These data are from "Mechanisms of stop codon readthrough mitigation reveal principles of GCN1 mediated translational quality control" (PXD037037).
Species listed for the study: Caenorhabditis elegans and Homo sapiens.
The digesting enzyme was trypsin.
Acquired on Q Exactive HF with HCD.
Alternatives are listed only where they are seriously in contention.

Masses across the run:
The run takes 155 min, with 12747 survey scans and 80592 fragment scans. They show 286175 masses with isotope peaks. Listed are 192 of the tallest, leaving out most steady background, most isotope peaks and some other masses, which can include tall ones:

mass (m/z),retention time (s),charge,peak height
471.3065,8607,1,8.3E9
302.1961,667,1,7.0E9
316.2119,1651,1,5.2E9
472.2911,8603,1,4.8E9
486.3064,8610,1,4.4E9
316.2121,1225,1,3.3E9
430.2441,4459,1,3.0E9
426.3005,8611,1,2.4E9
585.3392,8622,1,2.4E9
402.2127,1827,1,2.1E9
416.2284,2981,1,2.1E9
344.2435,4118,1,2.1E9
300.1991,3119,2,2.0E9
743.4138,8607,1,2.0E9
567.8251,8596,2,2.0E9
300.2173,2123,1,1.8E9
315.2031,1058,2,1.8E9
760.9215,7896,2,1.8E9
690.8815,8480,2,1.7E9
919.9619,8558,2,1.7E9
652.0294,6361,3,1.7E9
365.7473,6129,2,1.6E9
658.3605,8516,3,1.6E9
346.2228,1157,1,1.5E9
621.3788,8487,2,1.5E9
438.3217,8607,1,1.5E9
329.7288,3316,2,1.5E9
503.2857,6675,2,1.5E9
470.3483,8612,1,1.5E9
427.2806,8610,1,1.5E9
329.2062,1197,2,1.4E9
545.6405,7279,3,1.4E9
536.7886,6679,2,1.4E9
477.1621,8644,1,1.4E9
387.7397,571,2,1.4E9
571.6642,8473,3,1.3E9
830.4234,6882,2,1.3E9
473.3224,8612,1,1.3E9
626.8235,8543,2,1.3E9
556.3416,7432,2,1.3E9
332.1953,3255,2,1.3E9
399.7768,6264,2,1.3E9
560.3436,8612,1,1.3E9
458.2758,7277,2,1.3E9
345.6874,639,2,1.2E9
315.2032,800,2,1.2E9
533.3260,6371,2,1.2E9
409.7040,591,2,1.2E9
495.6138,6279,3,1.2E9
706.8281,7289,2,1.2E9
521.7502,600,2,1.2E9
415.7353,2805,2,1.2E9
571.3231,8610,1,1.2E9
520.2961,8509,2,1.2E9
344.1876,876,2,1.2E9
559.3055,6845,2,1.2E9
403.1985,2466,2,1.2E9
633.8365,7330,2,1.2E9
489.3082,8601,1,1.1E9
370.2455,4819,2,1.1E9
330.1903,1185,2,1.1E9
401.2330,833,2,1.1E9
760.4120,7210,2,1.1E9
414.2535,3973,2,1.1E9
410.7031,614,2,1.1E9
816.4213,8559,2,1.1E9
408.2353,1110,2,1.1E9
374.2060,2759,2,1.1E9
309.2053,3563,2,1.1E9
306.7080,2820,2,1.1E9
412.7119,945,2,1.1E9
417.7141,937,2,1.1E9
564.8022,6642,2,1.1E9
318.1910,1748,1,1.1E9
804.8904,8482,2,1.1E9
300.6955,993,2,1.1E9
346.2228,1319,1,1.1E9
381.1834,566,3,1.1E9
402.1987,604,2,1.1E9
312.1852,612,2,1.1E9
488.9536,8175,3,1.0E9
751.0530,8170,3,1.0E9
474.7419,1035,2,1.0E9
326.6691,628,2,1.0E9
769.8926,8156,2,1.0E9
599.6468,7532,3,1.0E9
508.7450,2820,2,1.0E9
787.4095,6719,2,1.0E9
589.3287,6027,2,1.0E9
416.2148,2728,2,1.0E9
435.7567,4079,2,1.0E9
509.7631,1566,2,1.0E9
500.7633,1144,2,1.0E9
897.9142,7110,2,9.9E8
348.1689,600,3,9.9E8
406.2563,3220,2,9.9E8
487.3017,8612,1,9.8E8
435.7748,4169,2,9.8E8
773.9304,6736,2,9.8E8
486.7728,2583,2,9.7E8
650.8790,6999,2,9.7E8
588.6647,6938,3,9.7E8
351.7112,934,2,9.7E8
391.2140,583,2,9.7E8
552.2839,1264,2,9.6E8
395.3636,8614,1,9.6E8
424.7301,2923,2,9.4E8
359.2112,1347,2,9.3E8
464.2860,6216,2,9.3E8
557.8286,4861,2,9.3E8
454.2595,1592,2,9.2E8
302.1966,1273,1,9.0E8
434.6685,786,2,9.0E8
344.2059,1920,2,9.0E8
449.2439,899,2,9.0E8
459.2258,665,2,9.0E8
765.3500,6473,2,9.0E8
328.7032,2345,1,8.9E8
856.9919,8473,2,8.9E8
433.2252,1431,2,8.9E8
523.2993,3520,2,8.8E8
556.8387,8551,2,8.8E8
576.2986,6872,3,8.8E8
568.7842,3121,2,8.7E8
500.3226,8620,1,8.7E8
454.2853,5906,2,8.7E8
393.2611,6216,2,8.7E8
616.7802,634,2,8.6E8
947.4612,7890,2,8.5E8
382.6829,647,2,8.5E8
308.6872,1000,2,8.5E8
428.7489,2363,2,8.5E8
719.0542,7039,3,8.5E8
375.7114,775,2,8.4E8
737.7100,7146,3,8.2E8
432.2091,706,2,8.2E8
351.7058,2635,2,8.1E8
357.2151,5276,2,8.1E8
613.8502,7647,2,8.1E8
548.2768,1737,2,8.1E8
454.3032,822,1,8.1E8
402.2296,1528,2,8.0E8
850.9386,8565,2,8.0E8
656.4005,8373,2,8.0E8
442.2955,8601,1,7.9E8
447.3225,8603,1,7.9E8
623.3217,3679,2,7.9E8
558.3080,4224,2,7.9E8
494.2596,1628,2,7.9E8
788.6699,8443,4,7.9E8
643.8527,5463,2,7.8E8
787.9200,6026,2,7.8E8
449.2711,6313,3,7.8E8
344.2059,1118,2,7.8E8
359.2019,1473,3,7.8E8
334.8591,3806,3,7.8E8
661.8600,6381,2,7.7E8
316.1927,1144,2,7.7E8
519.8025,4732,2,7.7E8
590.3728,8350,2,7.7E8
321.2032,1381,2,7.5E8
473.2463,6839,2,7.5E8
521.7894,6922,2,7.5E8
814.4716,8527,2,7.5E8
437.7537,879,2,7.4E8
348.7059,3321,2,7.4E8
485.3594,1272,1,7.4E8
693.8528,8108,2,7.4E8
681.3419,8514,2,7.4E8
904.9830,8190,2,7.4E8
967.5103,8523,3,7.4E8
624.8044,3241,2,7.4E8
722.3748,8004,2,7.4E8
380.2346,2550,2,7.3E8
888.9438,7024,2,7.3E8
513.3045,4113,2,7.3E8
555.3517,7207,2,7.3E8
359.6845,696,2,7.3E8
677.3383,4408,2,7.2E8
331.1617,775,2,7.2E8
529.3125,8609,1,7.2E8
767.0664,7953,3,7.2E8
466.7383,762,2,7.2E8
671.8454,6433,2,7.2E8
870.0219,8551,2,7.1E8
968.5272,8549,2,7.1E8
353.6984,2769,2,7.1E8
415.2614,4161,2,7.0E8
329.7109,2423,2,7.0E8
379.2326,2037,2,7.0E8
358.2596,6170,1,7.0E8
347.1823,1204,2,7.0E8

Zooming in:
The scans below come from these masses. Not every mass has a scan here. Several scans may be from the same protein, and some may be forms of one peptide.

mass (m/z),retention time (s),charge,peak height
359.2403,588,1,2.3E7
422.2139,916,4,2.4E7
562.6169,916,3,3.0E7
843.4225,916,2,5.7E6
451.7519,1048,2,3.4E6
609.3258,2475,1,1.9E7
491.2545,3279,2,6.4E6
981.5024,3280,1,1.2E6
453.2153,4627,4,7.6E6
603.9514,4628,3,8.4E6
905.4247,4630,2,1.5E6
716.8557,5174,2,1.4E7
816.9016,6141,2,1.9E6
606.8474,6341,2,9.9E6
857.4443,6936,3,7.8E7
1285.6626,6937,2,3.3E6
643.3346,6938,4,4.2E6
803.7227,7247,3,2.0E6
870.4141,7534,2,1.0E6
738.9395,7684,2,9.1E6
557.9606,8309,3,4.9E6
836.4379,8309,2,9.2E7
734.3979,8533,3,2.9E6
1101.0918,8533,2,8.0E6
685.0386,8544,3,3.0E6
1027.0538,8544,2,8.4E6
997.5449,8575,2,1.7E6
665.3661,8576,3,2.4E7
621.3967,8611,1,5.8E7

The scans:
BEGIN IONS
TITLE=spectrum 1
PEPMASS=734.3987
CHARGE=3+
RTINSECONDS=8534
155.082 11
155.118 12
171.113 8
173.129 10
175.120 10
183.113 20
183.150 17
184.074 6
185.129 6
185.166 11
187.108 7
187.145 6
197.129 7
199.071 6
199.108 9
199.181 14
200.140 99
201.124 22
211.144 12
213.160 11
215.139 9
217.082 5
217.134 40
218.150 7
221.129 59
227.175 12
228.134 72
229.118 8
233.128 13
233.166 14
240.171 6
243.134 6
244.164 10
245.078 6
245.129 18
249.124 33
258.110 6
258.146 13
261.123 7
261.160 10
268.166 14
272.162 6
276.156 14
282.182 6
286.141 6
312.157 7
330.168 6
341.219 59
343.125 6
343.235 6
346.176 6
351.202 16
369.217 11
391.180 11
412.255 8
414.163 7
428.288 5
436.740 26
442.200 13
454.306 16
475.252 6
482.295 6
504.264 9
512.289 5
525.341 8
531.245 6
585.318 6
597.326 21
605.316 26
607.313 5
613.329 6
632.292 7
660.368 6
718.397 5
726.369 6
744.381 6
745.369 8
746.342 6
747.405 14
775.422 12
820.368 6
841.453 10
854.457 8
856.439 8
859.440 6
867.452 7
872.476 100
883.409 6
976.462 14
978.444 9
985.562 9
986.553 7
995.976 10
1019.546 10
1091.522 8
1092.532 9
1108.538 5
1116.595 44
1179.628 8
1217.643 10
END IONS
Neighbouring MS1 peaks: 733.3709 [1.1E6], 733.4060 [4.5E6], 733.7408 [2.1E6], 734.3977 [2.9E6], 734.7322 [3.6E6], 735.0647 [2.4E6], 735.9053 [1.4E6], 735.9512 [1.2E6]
Plausible peptides:
  NILIASGSEVTPFPGITIDEK	0.99
From: Dihydrolipoyl dehydrogenase, mitochondrial (dld-1, O17953)
What each peak is: a2+ 200.140 | b2+ 228.134 | y2-H2O+ 258.146 | internal PGI 268.166 | internal IAS 272.162 | y2+ 276.156 | internal EVT-H2O 312.157 | internal EVT 330.168 | b3+ 341.219 | internal TPF 346.176 | internal PGIT 369.217 | y3+ 391.180 | y8++ 436.740 | b4+ 454.306 | internal PGITI 482.295 | y4+ 504.264 | internal PFPGI 512.289 | b5+ 525.341 | internal PGITID 597.326 | y5+ 605.316 | y6+ 718.397 | y7+ 775.422 | y8-H2O+ 854.457 | b9-H2O+ 867.452 | y8+ 872.476 | y9+ 1019.546 | y10+ 1116.595 | y11+ 1217.643

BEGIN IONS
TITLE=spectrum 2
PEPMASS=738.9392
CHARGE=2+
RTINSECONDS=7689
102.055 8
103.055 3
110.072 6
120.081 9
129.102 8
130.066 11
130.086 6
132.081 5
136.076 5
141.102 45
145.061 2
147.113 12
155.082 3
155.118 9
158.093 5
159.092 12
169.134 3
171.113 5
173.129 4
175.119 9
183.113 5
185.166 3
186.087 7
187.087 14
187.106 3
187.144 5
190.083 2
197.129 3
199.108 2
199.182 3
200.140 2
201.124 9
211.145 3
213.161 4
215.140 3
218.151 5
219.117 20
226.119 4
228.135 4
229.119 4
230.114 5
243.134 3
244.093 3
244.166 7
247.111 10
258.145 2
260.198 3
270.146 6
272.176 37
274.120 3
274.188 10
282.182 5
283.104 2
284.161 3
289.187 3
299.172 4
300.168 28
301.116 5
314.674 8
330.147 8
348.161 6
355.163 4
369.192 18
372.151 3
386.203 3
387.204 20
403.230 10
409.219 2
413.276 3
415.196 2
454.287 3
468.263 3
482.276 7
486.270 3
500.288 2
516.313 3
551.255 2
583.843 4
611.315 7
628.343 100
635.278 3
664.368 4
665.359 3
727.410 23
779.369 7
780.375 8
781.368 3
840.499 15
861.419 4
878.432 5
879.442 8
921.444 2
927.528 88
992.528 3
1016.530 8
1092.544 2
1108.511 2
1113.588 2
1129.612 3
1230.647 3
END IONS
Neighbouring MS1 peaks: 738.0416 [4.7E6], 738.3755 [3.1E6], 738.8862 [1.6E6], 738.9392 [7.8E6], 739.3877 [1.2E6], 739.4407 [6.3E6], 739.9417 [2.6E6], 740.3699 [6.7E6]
Plausible peptides: unknown

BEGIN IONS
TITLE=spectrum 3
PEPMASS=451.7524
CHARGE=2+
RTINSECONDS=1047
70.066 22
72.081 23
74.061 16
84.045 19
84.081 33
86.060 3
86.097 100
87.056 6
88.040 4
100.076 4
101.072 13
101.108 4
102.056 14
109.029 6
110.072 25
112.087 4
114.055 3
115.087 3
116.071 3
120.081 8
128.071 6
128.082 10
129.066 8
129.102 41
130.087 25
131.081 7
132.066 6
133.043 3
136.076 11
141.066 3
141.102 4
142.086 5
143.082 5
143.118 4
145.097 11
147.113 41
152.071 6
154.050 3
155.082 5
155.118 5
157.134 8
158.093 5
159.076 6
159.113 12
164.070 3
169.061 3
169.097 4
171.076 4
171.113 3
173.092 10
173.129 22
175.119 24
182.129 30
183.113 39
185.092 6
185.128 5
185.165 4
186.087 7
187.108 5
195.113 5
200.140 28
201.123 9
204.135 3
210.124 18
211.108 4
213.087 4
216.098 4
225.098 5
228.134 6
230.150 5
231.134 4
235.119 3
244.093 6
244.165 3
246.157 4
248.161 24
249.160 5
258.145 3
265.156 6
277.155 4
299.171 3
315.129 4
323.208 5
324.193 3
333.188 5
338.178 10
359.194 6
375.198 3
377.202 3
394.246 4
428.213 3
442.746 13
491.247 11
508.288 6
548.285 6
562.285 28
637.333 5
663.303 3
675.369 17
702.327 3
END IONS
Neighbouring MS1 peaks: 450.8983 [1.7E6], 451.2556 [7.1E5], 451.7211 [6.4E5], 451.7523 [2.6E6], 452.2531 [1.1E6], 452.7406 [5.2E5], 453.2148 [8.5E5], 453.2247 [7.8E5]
Plausible peptides:
  QVIANETK	0.95
From: Uncharacterized protein B0252.5 (B0252.5, Q10918)
What each peak is: V immonium 72.081 | T immonium 74.061 | E-H2O immonium 84.045 | K-NH3 immonium 84.081 | L/I immonium 86.097 | N immonium 87.056 | a1+ 101.072 | K immonium 101.108 | E immonium 102.056 | y1-H2O+ 129.102 | y1-NH3+ 130.087 | y1+ 147.113 | a2+ 200.140 | b2-H2O+ 210.124 | b2-NH3+ 211.108 | b2+ 228.134 | y2-H2O+ 230.150 | y2-NH3+ 231.134 | y2+ 248.161 | internal IAN 299.171 | internal ANE 315.129 | b3-H2O+ 323.208 | b3-NH3+ 324.193 | y3-H2O+ 359.194 | y3+ 377.202 | b4-H2O+ 394.246 | internal IANE 428.213 | precursor-H2O++ 442.746 | y4+ 491.247 | b5-H2O+ 508.288 | y5+ 562.285 | b6-H2O+ 637.333 | y6+ 675.369

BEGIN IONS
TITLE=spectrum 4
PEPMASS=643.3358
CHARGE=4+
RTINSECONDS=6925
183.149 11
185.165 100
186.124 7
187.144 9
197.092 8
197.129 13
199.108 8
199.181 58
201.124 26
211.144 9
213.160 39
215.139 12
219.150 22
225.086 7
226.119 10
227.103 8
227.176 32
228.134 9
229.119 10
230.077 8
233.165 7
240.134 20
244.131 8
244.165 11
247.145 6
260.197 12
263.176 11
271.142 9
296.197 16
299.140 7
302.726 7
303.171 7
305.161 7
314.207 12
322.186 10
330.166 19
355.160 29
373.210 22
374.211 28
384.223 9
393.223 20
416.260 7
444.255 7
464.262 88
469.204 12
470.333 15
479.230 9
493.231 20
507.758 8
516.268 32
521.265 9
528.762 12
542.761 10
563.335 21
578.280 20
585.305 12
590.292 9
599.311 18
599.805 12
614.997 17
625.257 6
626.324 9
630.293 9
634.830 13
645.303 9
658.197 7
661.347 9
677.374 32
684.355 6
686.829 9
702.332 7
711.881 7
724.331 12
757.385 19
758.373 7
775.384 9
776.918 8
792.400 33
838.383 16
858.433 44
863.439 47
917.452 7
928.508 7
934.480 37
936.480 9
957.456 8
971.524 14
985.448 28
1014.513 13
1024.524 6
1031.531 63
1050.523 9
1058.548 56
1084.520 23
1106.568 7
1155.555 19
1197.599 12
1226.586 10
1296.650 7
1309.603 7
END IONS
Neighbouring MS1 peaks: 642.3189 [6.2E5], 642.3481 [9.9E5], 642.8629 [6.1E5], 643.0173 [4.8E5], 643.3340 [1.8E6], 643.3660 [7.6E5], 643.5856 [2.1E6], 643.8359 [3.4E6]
Plausible peptides:
  VISGSQQHVNFVAATPAADNVAAFR	0.99
From: Cytochrome b-c1 complex subunit Rieske, mitochondrial (isp-1, O44512)
What each peak is: a2+ 185.165 | internal TP 199.108 | internal IS 201.124 | b2+ 213.160 | internal FV-CO 219.150 | internal AAT-H2O 226.119 | internal DN 230.077 | internal PAA 240.134 | internal AAT 244.131 | internal FV 247.145 | y2-NH3+ 305.161 | y2+ 322.186 | internal PAAD 355.160 | y3+ 393.223 | y4+ 464.262 | internal PAADN 469.204 | y10-NH3++ 507.758 | y10++ 516.268 | y5+ 563.335 | b11-H2O++ 590.292 | b11++ 599.311 | y6+ 677.374 | b13++ 684.355 | y7-NH3+ 775.384 | y7+ 792.400 | y17-H2O++ 858.433 | y8+ 863.439 | y9-NH3+ 917.452 | y9+ 934.480 | b9+ 936.480 | y10-NH3+ 1014.513 | y10+ 1031.531 | b10+ 1050.523 | b11+ 1197.599 | b12+ 1296.650

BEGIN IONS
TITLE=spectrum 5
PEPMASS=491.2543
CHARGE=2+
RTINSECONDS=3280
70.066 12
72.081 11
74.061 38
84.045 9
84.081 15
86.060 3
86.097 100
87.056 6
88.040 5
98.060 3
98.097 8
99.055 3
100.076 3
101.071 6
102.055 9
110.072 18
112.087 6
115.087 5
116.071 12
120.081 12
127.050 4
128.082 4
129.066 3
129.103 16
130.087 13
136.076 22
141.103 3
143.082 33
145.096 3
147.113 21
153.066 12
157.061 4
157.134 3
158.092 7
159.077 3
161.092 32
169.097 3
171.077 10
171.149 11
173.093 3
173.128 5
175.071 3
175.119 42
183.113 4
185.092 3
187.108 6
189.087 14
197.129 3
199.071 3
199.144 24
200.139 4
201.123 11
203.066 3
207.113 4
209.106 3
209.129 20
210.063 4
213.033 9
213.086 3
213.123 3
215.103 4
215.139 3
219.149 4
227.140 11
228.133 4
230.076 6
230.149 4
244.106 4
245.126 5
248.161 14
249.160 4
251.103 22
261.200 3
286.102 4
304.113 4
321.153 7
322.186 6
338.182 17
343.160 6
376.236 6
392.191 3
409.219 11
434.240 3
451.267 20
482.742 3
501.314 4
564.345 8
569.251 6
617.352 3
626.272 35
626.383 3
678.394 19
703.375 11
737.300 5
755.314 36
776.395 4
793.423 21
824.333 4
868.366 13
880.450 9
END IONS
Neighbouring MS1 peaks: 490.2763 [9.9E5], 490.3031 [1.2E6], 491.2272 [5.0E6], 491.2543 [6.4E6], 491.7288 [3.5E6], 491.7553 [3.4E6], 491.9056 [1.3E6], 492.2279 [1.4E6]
Plausible peptides:
  TSDNLLYR	0.99
From: Major sperm protein (CELE_F21H7.5, O45386)
What each peak is: a1+ 74.061 | L/I immonium 86.097 | N immonium 87.056 | D immonium 88.040 | R-NH3 immonium 112.087 | Y immonium 136.076 | y1-NH3+ 158.092 | a2+ 161.092 | b2-H2O+ 171.077 | y1+ 175.119 | b2+ 189.087 | b3-H2O+ 286.102 | b3+ 304.113 | y2-NH3+ 321.153 | y2+ 338.182 | internal DNL 343.160 | y3-NH3+ 434.240 | y3+ 451.267 | precursor-NH3++ 482.742 | y4+ 564.345 | y5+ 678.394 | y6-NH3+ 776.395 | y6+ 793.423 | y7+ 880.450

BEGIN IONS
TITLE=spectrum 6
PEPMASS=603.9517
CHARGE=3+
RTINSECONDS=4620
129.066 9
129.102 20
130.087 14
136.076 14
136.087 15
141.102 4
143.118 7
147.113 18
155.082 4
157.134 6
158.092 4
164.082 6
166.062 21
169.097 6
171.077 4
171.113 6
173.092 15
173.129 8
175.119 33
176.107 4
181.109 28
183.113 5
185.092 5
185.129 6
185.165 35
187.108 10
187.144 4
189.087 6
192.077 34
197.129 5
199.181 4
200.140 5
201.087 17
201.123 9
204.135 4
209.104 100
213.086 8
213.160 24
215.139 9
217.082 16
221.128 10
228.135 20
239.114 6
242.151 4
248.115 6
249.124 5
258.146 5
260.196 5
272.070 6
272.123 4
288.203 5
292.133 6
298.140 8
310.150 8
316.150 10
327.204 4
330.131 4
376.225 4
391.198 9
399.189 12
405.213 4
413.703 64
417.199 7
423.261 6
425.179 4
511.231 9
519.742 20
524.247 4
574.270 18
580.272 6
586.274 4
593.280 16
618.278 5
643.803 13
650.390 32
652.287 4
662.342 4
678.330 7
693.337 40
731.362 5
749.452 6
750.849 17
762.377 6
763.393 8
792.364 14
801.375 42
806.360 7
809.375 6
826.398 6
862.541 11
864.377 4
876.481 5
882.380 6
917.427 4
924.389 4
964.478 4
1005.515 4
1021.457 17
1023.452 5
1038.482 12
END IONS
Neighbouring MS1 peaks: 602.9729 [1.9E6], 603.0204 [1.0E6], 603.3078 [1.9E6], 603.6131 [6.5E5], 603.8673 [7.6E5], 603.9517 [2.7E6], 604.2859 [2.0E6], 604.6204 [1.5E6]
Plausible peptides:
  AHTDVTFPDMSNYRR	0.99
From: Cytochrome b-c1 complex subunit Rieske, mitochondrial (isp-1, O44512)
What each peak is: Y immonium 136.076 | y1-NH3+ 158.092 | internal VT-CO 173.129 | y1+ 175.119 | a2+ 181.109 | internal VT-H2O 183.113 | internal PD-CO 185.092 | internal TD-CO 189.087 | internal VT 201.123 | b2+ 209.104 | internal PD 213.086 | internal TD 217.082 | internal TF-CO 221.128 | internal HT 239.114 | internal TF 249.124 | internal TDV-H2O 298.140 | b3+ 310.150 | internal TDV 316.150 | y6++ 413.703 | internal TDVT 417.199 | b4+ 425.179 | y8-NH3++ 511.231 | y8++ 519.742 | b5+ 524.247 | y14+++ 580.272 | y9++ 593.280 | y10++ 643.803 | y5-NH3+ 678.330 | y11++ 693.337 | y12++ 750.849 | y13-H2O++ 792.364 | y13++ 801.375 | y6-NH3+ 809.375 | y6+ 826.398 | y8-NH3+ 1021.457 | y8+ 1038.482

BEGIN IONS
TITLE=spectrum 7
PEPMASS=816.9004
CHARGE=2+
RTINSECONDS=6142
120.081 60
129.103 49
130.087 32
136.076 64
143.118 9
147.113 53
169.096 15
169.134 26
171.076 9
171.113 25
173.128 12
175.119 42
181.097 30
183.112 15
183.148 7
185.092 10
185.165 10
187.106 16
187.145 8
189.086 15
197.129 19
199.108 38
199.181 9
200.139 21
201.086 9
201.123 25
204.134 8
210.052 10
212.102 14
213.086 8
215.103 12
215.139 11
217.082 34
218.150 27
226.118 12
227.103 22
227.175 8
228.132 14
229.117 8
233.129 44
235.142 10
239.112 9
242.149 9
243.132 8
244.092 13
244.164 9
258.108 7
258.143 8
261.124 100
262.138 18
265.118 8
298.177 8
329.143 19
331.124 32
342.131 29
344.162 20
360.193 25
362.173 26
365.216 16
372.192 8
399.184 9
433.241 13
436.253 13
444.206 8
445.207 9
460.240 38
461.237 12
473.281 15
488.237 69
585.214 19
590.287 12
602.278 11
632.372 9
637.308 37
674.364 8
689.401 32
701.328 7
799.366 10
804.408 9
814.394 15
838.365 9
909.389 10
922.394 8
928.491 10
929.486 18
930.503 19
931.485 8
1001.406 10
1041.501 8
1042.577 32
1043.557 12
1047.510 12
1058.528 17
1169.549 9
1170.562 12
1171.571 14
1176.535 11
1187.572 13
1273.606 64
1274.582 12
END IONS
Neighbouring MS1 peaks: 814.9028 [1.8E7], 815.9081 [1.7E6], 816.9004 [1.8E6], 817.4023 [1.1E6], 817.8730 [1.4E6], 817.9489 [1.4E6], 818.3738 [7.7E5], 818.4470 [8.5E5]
Plausible peptides:
  YPVPEDQDGPVAFAK	0.99
From: Beta carbonic anhydrase 1 (bca-1, Q22460)
What each peak is: F immonium 120.081 | y1-H2O+ 129.103 | y1-NH3+ 130.087 | Y immonium 136.076 | y1+ 147.113 | y2-H2O+ 200.139 | y2-NH3+ 201.123 | y2+ 218.150 | a2+ 233.129 | b2+ 261.124 | internal PED 342.131 | b3+ 360.193 | y3+ 365.216 | y4+ 436.253 | internal PEDQD 585.214 | y6+ 632.372 | y12++ 637.308 | y7+ 689.401 | b6+ 701.328 | b9+ 1001.406 | y10+ 1047.510 | y11+ 1176.535 | y12+ 1273.606

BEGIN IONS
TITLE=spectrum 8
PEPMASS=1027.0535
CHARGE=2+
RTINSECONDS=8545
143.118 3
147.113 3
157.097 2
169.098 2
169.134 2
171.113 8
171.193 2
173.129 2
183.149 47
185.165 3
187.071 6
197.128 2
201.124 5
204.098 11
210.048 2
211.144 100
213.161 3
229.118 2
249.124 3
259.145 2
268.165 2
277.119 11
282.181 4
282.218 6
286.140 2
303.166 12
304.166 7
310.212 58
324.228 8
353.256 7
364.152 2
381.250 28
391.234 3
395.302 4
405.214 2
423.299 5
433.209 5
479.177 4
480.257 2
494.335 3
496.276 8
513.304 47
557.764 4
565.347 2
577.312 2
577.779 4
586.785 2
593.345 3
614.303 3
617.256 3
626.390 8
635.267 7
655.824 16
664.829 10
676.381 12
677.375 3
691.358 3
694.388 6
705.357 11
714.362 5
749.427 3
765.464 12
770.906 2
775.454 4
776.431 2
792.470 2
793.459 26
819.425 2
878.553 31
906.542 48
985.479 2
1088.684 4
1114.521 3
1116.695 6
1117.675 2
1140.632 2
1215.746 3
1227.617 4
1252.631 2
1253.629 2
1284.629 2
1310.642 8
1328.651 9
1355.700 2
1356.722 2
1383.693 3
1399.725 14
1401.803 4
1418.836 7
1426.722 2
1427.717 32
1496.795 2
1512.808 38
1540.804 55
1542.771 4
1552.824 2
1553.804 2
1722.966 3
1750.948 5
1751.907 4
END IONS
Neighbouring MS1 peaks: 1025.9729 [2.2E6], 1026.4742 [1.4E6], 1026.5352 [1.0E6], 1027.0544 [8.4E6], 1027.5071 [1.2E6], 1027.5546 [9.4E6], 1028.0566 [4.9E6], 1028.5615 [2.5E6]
Plausible peptides:
  GVFESDPPRELTVIPLVAN	0.99
From: Major sperm protein (CELE_F21H7.5, O45386)
What each peak is: b2+ 157.097 | y2-NH3+ 187.071 | y2+ 204.098 | y3-NH3+ 286.140 | y3+ 303.166 | b3+ 304.166 | internal VIP 310.212 | internal IPL 324.228 | internal FES 364.152 | internal PLVA 381.250 | a4+ 405.214 | internal VIPL 423.299 | b4+ 433.209 | internal FESD 479.177 | internal PPRE 480.257 | y5-NH3+ 496.276 | y5+ 513.304 | b10++ 557.764 | internal PPREL 593.345 | b11++ 614.303 | b6-H2O+ 617.256 | y6+ 626.390 | b6+ 635.267 | b12-H2O++ 655.824 | b12++ 664.829 | internal PPRELT 694.388 | b13-H2O++ 705.357 | b13++ 714.362 | b14++ 770.906 | b15++ 819.425 | b9+ 985.479 | b10+ 1114.521 | b11+ 1227.617 | b12-H2O+ 1310.642 | b12+ 1328.651 | a13+ 1399.725 | y13-NH3+ 1401.803 | y13+ 1418.836 | b13+ 1427.717 | a14+ 1512.808 | b14+ 1540.804 | b16+ 1750.948

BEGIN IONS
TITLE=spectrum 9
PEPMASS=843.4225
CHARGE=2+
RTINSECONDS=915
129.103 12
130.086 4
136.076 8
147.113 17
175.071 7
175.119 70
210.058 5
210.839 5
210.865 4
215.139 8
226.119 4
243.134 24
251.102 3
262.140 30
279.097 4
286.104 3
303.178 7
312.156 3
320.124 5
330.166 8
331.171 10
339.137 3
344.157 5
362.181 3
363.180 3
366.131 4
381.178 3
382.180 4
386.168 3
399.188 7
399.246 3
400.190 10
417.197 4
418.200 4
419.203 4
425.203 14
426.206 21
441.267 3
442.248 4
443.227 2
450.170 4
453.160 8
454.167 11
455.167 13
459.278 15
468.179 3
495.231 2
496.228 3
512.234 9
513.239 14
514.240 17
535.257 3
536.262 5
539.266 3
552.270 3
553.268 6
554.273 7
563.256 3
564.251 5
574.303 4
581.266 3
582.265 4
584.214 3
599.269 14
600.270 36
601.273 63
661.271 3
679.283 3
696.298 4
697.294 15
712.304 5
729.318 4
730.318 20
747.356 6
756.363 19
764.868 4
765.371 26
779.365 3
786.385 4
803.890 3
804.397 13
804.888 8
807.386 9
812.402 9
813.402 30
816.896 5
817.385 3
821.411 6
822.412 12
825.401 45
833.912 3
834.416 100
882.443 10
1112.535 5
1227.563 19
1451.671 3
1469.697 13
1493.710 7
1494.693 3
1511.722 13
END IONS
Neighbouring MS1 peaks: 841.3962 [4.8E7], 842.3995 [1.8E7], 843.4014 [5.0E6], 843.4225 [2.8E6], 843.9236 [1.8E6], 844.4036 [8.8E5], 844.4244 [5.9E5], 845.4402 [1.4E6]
Plausible peptides:
  NTQVPARDTEDQRR	0.98
From: Cytochrome b-c1 complex subunit Rieske, mitochondrial (isp-1, O44512)
What each peak is: y1+ 175.119 | b3+ 344.157 | y3-H2O+ 441.267 | y3-NH3+ 442.248 | b4+ 443.227 | y3+ 459.278 | y4+ 574.303 | b13-H2O++ 747.356 | b13++ 756.363 | y6+ 804.397 | precursor-H2O++ 834.416 | b8+ 882.443 | b10+ 1112.535 | b11+ 1227.563 | b13-H2O+ 1493.710 | b13-NH3+ 1494.693 | b13+ 1511.722

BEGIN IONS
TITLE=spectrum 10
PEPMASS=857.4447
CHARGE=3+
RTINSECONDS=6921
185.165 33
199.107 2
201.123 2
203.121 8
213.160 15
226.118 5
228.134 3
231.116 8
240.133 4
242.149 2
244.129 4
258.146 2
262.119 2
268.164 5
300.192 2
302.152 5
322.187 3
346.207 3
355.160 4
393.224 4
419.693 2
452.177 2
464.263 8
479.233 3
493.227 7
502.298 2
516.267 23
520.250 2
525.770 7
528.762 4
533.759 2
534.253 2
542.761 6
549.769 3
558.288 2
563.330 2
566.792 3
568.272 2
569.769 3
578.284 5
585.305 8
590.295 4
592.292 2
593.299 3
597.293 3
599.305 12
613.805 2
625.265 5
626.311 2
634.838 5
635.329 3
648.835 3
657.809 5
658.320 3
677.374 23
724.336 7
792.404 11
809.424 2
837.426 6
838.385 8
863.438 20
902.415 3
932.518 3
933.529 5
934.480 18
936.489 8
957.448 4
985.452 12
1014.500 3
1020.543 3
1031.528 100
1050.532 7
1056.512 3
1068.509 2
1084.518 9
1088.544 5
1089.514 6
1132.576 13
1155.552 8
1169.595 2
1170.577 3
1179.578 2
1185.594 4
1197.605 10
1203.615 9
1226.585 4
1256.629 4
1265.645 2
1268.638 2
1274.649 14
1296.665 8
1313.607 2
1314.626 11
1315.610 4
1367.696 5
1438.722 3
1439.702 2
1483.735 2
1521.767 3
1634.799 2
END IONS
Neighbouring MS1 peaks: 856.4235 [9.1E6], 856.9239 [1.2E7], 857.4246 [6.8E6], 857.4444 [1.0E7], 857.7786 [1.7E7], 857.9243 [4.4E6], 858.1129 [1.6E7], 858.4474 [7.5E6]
The same neutral mass as scan 4, at another charge and at about the same time. Shared peaks include that scan's y4+, y5+, y6+, y7+, y8+, y9+, y10+ and y10++.
Plausible peptides:
  VISGSQQHVNFVAATPAADNVAAFR	0.99
From: Cytochrome b-c1 complex subunit Rieske, mitochondrial (isp-1, O44512)
What each peak is: a2+ 185.165 | internal TP 199.107 | internal IS 201.123 | b2+ 213.160 | internal AAT-H2O 226.118 | internal PAA 240.133 | internal VAA 242.149 | internal AAT 244.129 | internal ISG 258.146 | internal NF 262.119 | b3+ 300.192 | y2+ 322.187 | internal PAAD 355.160 | y3+ 393.224 | y4+ 464.263 | internal QHVN 479.233 | y10++ 516.267 | b10++ 525.770 | y5+ 563.330 | y11++ 566.792 | internal PAADNV 568.272 | b11-H2O++ 590.295 | y12-H2O++ 593.299 | b11++ 599.305 | b12++ 648.835 | y6+ 677.374 | y7+ 792.404 | a8+ 809.424 | b8+ 837.426 | y8+ 863.438 | y9+ 934.480 | b9+ 936.489 | y10-NH3+ 1014.500 | y10+ 1031.528 | b10+ 1050.532 | y11+ 1132.576 | y23-H2O++ 1170.577 | y23++ 1179.578 | y12-H2O+ 1185.594 | b11+ 1197.605 | y12+ 1203.615 | y13-H2O+ 1256.629 | y13+ 1274.649 | b12+ 1296.665 | b13+ 1367.696 | b15-H2O+ 1521.767
Looks chimeric with: MVAFDESPVYAGVAQK (2+, m/z 856.42): b2+ 231.116 | b3+ 302.152 | y3+ 346.207 | y5+ 502.298 | y9+ 932.518

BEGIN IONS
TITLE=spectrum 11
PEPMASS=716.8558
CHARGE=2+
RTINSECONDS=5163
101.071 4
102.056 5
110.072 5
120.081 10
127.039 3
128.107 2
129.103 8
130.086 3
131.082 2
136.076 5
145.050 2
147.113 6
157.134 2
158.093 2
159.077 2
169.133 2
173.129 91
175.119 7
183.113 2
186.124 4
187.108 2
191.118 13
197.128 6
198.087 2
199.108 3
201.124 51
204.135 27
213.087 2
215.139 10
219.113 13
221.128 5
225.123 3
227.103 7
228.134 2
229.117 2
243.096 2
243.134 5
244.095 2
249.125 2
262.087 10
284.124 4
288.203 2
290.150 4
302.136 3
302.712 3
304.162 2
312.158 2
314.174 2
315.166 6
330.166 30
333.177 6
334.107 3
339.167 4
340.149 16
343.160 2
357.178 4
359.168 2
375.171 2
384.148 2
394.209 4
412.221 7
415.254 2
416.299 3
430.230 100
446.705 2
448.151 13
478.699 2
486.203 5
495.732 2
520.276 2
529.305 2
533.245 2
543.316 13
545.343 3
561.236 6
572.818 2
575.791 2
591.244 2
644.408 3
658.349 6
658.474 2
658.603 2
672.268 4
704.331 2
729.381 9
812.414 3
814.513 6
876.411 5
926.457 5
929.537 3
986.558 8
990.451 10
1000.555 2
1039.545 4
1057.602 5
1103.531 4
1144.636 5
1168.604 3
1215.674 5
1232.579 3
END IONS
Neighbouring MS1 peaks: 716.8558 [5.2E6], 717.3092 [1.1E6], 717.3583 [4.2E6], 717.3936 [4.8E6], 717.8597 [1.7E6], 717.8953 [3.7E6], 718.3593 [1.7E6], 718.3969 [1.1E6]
Plausible peptides:
  SIEINM[+15.9949]ADIPEGK	0.99
From: Cytochrome b-c1 complex subunit Rieske, mitochondrial (isp-1, O44512)
What each peak is: E immonium 102.056 | y1-H2O+ 129.103 | y1-NH3+ 130.086 | y1+ 147.113 | a2+ 173.129 | b2-H2O+ 183.113 | y2-H2O+ 186.124 | y2-NH3+ 187.108 | internal PE-CO 199.108 | b2+ 201.124 | y2+ 204.135 | internal IE-CO 215.139 | internal IE-H2O 225.123 | internal PE 227.103 | internal IN 228.134 | internal DI 229.117 | internal IE 243.134 | internal NM[+15.9949] 262.087 | internal PEG 284.124 | b3-H2O+ 312.158 | y3-H2O+ 315.166 | b3+ 330.166 | y3+ 333.177 | internal M[+15.9949]AD 334.107 | internal EIN-H2O 339.167 | internal EIN 357.178 | internal INM[+15.9949] 375.171 | y4-H2O+ 412.221 | y4+ 430.230 | internal NM[+15.9949]AD 448.151 | y9++ 495.732 | y5+ 543.316 | y6+ 658.349 | b6+ 704.331 | y7+ 729.381 | y8-CH4SO+ 812.414 | y8+ 876.411 | y9-CH4SO+ 926.457 | y9+ 990.451 | y10-CH4SO+ 1039.545 | y10+ 1103.531 | y11+ 1232.579

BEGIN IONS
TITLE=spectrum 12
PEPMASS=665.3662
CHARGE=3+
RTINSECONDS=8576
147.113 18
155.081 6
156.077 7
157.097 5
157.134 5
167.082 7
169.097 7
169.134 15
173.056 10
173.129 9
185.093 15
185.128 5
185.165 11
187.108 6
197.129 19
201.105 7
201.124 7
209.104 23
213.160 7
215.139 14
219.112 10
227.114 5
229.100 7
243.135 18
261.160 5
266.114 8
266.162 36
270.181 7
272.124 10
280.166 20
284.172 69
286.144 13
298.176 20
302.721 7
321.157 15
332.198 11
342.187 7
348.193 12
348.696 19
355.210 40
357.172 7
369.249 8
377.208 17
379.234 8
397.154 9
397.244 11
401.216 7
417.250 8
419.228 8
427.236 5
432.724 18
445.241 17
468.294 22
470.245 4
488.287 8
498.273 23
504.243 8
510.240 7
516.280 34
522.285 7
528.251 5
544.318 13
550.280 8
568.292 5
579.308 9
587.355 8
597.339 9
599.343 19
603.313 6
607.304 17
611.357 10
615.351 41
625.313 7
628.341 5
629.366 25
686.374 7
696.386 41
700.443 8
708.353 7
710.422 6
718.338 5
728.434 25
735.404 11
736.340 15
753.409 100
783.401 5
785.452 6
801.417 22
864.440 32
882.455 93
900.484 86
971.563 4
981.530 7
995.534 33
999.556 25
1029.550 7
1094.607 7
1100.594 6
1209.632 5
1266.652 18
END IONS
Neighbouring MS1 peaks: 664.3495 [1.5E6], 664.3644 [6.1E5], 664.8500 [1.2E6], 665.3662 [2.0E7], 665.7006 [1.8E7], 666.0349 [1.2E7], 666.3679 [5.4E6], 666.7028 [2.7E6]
Plausible peptides:
  VPSIFAIGDVIEGPMLAHK	0.90
  PVSIFAIGDVIEGPMLAHK	0.10
These differ by one swap of neighbours.
From: Dihydrolipoyl dehydrogenase, mitochondrial (dld-1, O17953)
What each peak is, taking the likeliest candidate: y1+ 147.113 | internal GP 155.081 | internal PS-CO 157.097 | internal AI-CO 157.134 | internal PS-H2O 167.082 | a2+ 169.134 | internal GD 173.056 | internal SI-CO 173.129 | internal PS 185.093 | internal AI 185.128 | internal VI-CO 185.165 | b2+ 197.129 | internal PM-CO 201.105 | internal SI 201.124 | internal AH 209.104 | internal VI 213.160 | internal IE-CO 215.139 | internal FA 219.112 | internal PM 229.100 | internal IE 243.135 | internal IF 261.160 | y2-H2O+ 266.162 | internal GDV 272.124 | internal PSI-H2O 280.166 | y2+ 284.172 | internal PSI 298.176 | internal IFA 332.198 | internal PML 342.187 | internal SIF 348.193 | y6++ 348.696 | y3+ 355.210 | a4+ 369.249 | y7++ 377.208 | b4-H2O+ 379.234 | b4+ 397.244 | internal SIFA 419.228 | y8-H2O++ 432.724 | y4+ 468.294 | y9++ 498.273 | internal PSIFA 516.280 | b5+ 544.318 | internal PMLAH 550.280 | a6+ 587.355 | b6-H2O+ 597.339 | b6+ 615.351 | y12-NH3++ 625.313 | internal PSIFAI 629.366 | y6+ 696.386 | a7+ 700.443 | b7-H2O+ 710.422 | b7+ 728.434 | y7+ 753.409 | b8+ 785.452 | y8-H2O+ 864.440 | y8+ 882.455 | b9+ 900.484 | a10+ 971.563 | y9+ 995.534 | b10+ 999.556 | y10+ 1094.607 | y11+ 1209.632 | y12+ 1266.652

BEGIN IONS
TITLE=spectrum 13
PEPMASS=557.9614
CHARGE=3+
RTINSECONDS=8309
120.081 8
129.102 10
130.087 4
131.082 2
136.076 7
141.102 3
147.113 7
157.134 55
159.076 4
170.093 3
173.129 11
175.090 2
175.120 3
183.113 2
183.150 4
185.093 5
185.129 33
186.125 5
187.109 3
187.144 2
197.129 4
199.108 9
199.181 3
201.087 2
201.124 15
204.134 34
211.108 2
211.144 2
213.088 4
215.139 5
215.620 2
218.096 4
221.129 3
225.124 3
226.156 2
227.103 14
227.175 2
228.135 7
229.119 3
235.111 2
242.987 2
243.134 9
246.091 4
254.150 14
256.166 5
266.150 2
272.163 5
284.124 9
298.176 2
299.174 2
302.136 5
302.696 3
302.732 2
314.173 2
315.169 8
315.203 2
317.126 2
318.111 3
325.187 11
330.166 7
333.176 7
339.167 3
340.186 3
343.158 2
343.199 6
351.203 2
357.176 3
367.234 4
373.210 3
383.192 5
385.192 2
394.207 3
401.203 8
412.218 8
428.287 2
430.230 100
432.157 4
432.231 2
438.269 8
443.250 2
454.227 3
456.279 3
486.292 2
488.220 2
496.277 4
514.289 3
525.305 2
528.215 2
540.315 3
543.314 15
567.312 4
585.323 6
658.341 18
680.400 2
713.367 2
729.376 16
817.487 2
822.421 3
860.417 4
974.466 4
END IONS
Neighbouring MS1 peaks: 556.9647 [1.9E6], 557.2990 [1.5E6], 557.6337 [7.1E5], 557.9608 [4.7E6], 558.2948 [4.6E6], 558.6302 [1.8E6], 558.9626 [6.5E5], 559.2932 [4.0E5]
Against scan 11, this peptide measures about 239.17 Da heavier. The peaks in common include that scan's y1+, y2+, y3+, y4+, y5+, y6+ and y7+.
Plausible peptides:
  ALASIEINMADIPEGK	0.99
From: Cytochrome b-c1 complex subunit Rieske, mitochondrial (isp-1, O44512)
What each peak is: y1-H2O+ 129.102 | y1-NH3+ 130.087 | internal AS-CO 131.082 | y1+ 147.113 | a2+ 157.134 | internal AS 159.076 | internal SI-CO 173.129 | internal SI-H2O 183.113 | internal IP-CO 183.150 | b2+ 185.129 | y2-H2O+ 186.125 | y2-NH3+ 187.109 | internal PE-CO 199.108 | internal SI 201.124 | y2+ 204.134 | internal IP 211.144 | internal IE-CO 215.139 | y4++ 215.620 | internal NM-CO 218.096 | internal IE-H2O 225.124 | internal PE 227.103 | internal IN 228.135 | internal DI 229.119 | internal IE 243.134 | internal NM 246.091 | b3+ 256.166 | y5++ 272.163 | internal PEG 284.124 | y3-H2O+ 315.169 | a4+ 315.203 | internal NMA 317.126 | internal MAD 318.111 | b4-H2O+ 325.187 | internal SIE 330.166 | y3+ 333.176 | internal EIN-H2O 339.167 | internal IPE 340.186 | b4+ 343.199 | internal EIN 357.176 | internal ASIE 401.203 | y4-H2O+ 412.218 | a5+ 428.287 | y4+ 430.230 | internal NMAD 432.157 | b5-H2O+ 438.269 | internal SIEI 443.250 | b5+ 456.279 | internal EINM 488.220 | y5-H2O+ 525.305 | y5+ 543.314 | b6-H2O+ 567.312 | b6+ 585.323 | y6+ 658.341 | b7-H2O+ 680.400 | y7+ 729.376 | y8+ 860.417 | y9+ 974.466

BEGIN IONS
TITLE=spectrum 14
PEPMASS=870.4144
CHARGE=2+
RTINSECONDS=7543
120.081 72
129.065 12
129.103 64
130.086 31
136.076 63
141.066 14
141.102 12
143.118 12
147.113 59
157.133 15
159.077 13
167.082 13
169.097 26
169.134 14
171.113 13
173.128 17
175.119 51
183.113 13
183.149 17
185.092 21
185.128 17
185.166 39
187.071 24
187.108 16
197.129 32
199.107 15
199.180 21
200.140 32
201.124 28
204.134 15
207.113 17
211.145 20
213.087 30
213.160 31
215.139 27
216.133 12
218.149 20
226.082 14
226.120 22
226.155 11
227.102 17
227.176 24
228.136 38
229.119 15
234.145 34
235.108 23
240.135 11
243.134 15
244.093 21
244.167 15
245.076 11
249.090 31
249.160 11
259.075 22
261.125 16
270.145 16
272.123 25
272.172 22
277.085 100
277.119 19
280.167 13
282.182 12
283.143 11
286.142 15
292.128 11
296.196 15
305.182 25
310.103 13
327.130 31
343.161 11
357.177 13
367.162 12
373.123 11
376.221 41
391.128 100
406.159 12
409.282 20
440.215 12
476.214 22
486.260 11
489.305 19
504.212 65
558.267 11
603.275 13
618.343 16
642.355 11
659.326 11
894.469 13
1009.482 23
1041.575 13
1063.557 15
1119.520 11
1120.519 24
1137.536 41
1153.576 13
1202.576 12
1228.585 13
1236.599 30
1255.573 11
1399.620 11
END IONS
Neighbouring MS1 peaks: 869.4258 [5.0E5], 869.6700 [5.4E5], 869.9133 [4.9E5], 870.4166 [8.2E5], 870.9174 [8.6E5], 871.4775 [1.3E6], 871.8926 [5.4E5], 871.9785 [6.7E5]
Plausible peptides:
  M[+15.9949]ENLVQDEFELAASK	0.99
From: Uncharacterized protein B0252.5 (B0252.5, Q10918)
What each peak is: F immonium 120.081 | y1-H2O+ 129.103 | y1-NH3+ 130.086 | y1+ 147.113 | b2-CH4SO+ 213.087 | y2-H2O+ 216.133 | y2+ 234.145 | a2+ 249.090 | b2-H2O+ 259.075 | b2+ 277.085 | y3+ 305.182 | b3-CH4SO+ 327.130 | internal VQD 343.161 | internal ENL 357.177 | b3-H2O+ 373.123 | y4+ 376.221 | b3+ 391.128 | internal EFE 406.159 | b4-CH4SO+ 440.215 | a4+ 476.214 | y5+ 489.305 | b4+ 504.212 | b5+ 603.275 | y6+ 618.343 | y8+ 894.469 | y9+ 1009.482 | y10-H2O+ 1119.520 | y10-NH3+ 1120.519 | y10+ 1137.536 | y11+ 1236.599

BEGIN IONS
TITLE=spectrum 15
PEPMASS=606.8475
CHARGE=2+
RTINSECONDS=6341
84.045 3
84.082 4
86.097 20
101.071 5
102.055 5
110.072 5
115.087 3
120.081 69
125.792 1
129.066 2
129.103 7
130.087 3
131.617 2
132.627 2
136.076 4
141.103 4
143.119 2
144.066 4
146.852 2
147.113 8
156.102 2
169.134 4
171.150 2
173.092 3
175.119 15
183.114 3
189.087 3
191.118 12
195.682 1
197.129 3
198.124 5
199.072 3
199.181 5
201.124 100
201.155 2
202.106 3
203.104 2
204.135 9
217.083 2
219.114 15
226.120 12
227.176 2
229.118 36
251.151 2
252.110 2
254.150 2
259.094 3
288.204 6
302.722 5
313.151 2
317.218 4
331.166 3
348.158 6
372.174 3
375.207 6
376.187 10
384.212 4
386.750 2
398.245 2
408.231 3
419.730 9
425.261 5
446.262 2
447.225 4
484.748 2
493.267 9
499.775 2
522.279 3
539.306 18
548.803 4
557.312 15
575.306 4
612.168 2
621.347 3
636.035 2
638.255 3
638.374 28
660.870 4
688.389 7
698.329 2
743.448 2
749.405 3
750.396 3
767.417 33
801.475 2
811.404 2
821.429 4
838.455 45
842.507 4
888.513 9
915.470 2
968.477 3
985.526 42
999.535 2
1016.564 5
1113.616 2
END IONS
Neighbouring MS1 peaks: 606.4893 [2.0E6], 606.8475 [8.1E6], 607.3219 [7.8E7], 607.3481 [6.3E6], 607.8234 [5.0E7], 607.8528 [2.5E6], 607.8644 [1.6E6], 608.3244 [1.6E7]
Plausible peptides:
  VPQSIIEEIGK	0.99
From: MItoGuArdin homolog (miga-1, Q21096)
What each peak is: E-H2O immonium 84.045 | K-NH3 immonium 84.082 | L/I immonium 86.097 | Q immonium 101.071 | E immonium 102.055 | y1-H2O+ 129.103 | y1-NH3+ 130.087 | y1+ 147.113 | a2+ 169.134 | b2+ 197.129 | y2+ 204.135 | y3+ 317.218 | y4+ 446.262 | y9-H2O++ 499.775 | y10-NH3++ 548.803 | y10++ 557.312 | y5+ 575.306 | y6+ 688.389 | b7-NH3+ 750.396 | y7+ 801.475 | y8+ 888.513 | y9-NH3+ 999.535 | y9+ 1016.564 | y10+ 1113.616
Looks chimeric with: DIFAEVNHIR (2+, m/z 607.32): y1+ 175.119 | b2+ 229.118 | y2+ 288.204 | b3+ 376.187 | y3+ 425.261 | b4+ 447.225 | y4+ 539.306 | y5+ 638.374 | y6+ 767.417 | y7+ 838.455 | y8+ 985.526

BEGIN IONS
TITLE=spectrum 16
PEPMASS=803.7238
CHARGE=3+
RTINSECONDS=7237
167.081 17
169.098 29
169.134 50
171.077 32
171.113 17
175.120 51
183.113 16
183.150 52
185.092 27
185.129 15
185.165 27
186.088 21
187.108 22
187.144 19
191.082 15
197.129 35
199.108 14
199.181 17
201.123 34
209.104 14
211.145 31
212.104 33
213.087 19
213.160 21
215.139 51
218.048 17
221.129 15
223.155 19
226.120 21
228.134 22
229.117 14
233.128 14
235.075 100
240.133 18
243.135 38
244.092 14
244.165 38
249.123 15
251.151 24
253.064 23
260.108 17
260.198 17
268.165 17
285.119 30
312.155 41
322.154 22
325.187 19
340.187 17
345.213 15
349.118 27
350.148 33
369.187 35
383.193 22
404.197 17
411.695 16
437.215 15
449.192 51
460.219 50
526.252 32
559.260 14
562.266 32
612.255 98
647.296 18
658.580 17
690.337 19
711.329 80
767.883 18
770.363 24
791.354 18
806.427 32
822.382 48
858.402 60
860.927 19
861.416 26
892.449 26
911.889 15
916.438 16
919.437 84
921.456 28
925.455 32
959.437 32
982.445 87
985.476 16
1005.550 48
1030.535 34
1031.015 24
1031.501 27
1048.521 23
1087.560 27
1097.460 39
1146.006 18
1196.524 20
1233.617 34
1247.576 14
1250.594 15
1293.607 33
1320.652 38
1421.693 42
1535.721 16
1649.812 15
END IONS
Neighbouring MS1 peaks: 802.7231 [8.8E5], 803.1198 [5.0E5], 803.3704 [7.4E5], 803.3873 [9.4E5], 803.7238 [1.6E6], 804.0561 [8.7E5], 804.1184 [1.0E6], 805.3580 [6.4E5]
Plausible peptides:
  SM[+15.9949]NPIEADITSGQELC[+57.0215]TELRK picked at isotope +1	0.99
From: MItoGuArdin homolog (miga-1, Q21096)
What each peak is: b2-CH4SO+ 171.077 | b2+ 235.075 | b3-CH4SO+ 285.119 | b3+ 349.118 | b5+ 559.260 | y13++ 767.883 | y6+ 806.427 | y15++ 860.927 | y16-H2O++ 916.438 | y16++ 925.455 | y18++ 1030.535 | y8-NH3+ 1031.501 | y19++ 1087.560 | y10+ 1233.617 | y11+ 1320.652 | y12+ 1421.693 | y14+ 1649.812

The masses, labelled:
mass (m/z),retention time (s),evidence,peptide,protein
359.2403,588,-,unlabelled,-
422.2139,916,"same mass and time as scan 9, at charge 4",NTQVPARDTEDQRR,isp-1
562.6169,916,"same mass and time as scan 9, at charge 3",NTQVPARDTEDQRR,isp-1
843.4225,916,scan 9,NTQVPARDTEDQRR,isp-1
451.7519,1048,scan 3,QVIANETK,B0252.5
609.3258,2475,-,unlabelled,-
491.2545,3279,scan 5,TSDNLLYR,Major sperm protein (O45386)
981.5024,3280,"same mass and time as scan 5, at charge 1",TSDNLLYR,Major sperm protein (O45386)
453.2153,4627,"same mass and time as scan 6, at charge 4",AHTDVTFPDMSNYRR,isp-1
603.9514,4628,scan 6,AHTDVTFPDMSNYRR,isp-1
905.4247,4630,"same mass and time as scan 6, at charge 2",AHTDVTFPDMSNYRR,isp-1
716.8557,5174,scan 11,SIEINM[+15.9949]ADIPEGK,isp-1
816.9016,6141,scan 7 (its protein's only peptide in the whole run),YPVPEDQDGPVAFAK,bca-1 (rests on one peptide)
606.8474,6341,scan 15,VPQSIIEEIGK,miga-1
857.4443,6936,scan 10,VISGSQQHVNFVAATPAADNVAAFR,isp-1
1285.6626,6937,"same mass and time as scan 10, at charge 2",VISGSQQHVNFVAATPAADNVAAFR,isp-1
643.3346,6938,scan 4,VISGSQQHVNFVAATPAADNVAAFR,isp-1
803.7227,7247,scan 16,SM[+15.9949]NPIEADITSGQELC[+57.0215]TELRK picked at isotope +1,miga-1
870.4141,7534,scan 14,M[+15.9949]ENLVQDEFELAASK,B0252.5
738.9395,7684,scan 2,unlabelled,-
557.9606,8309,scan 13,ALASIEINMADIPEGK,isp-1
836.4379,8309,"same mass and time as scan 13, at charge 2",ALASIEINMADIPEGK,isp-1
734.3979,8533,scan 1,NILIASGSEVTPFPGITIDEK,dld-1
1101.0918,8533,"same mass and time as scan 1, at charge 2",NILIASGSEVTPFPGITIDEK,dld-1
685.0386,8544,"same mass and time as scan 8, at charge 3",GVFESDPPRELTVIPLVAN,Major sperm protein (O45386)
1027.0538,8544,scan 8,GVFESDPPRELTVIPLVAN,Major sperm protein (O45386)
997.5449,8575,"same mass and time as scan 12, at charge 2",VPSIFAIGDVIEGPMLAHK,dld-1
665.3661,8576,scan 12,VPSIFAIGDVIEGPMLAHK,dld-1
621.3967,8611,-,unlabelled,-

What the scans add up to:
- Scans 1 and 12: 2 peptides of Dihydrolipoyl dehydrogenase, mitochondrial (dld-1, O17953). These scans cover residues 164-184 and 332-350 of its 495 residues.
- Scans 3 and 14: 2 peptides of Uncharacterized protein B0252.5 (B0252.5, Q10918). These scans cover residues 178-200 of its 209 residues.
- Scans 4, 6, 9, 10, 11 and 13: 5 peptides of Cytochrome b-c1 complex subunit Rieske, mitochondrial (isp-1, O44512). These scans cover residues 14-38, 79-93, 98-111 and 149-164 of its 276 residues.
- Scans 5 and 8: 2 peptides of Major sperm protein (CELE_F21H7.5, O45386). These scans cover residues 235-242 and 288-306 of its 306 residues.
- Scans 15 and 16: 2 peptides of MItoGuArdin homolog (miga-1, Q21096). These scans cover residues 52-62 and 106-126 of its 499 residues.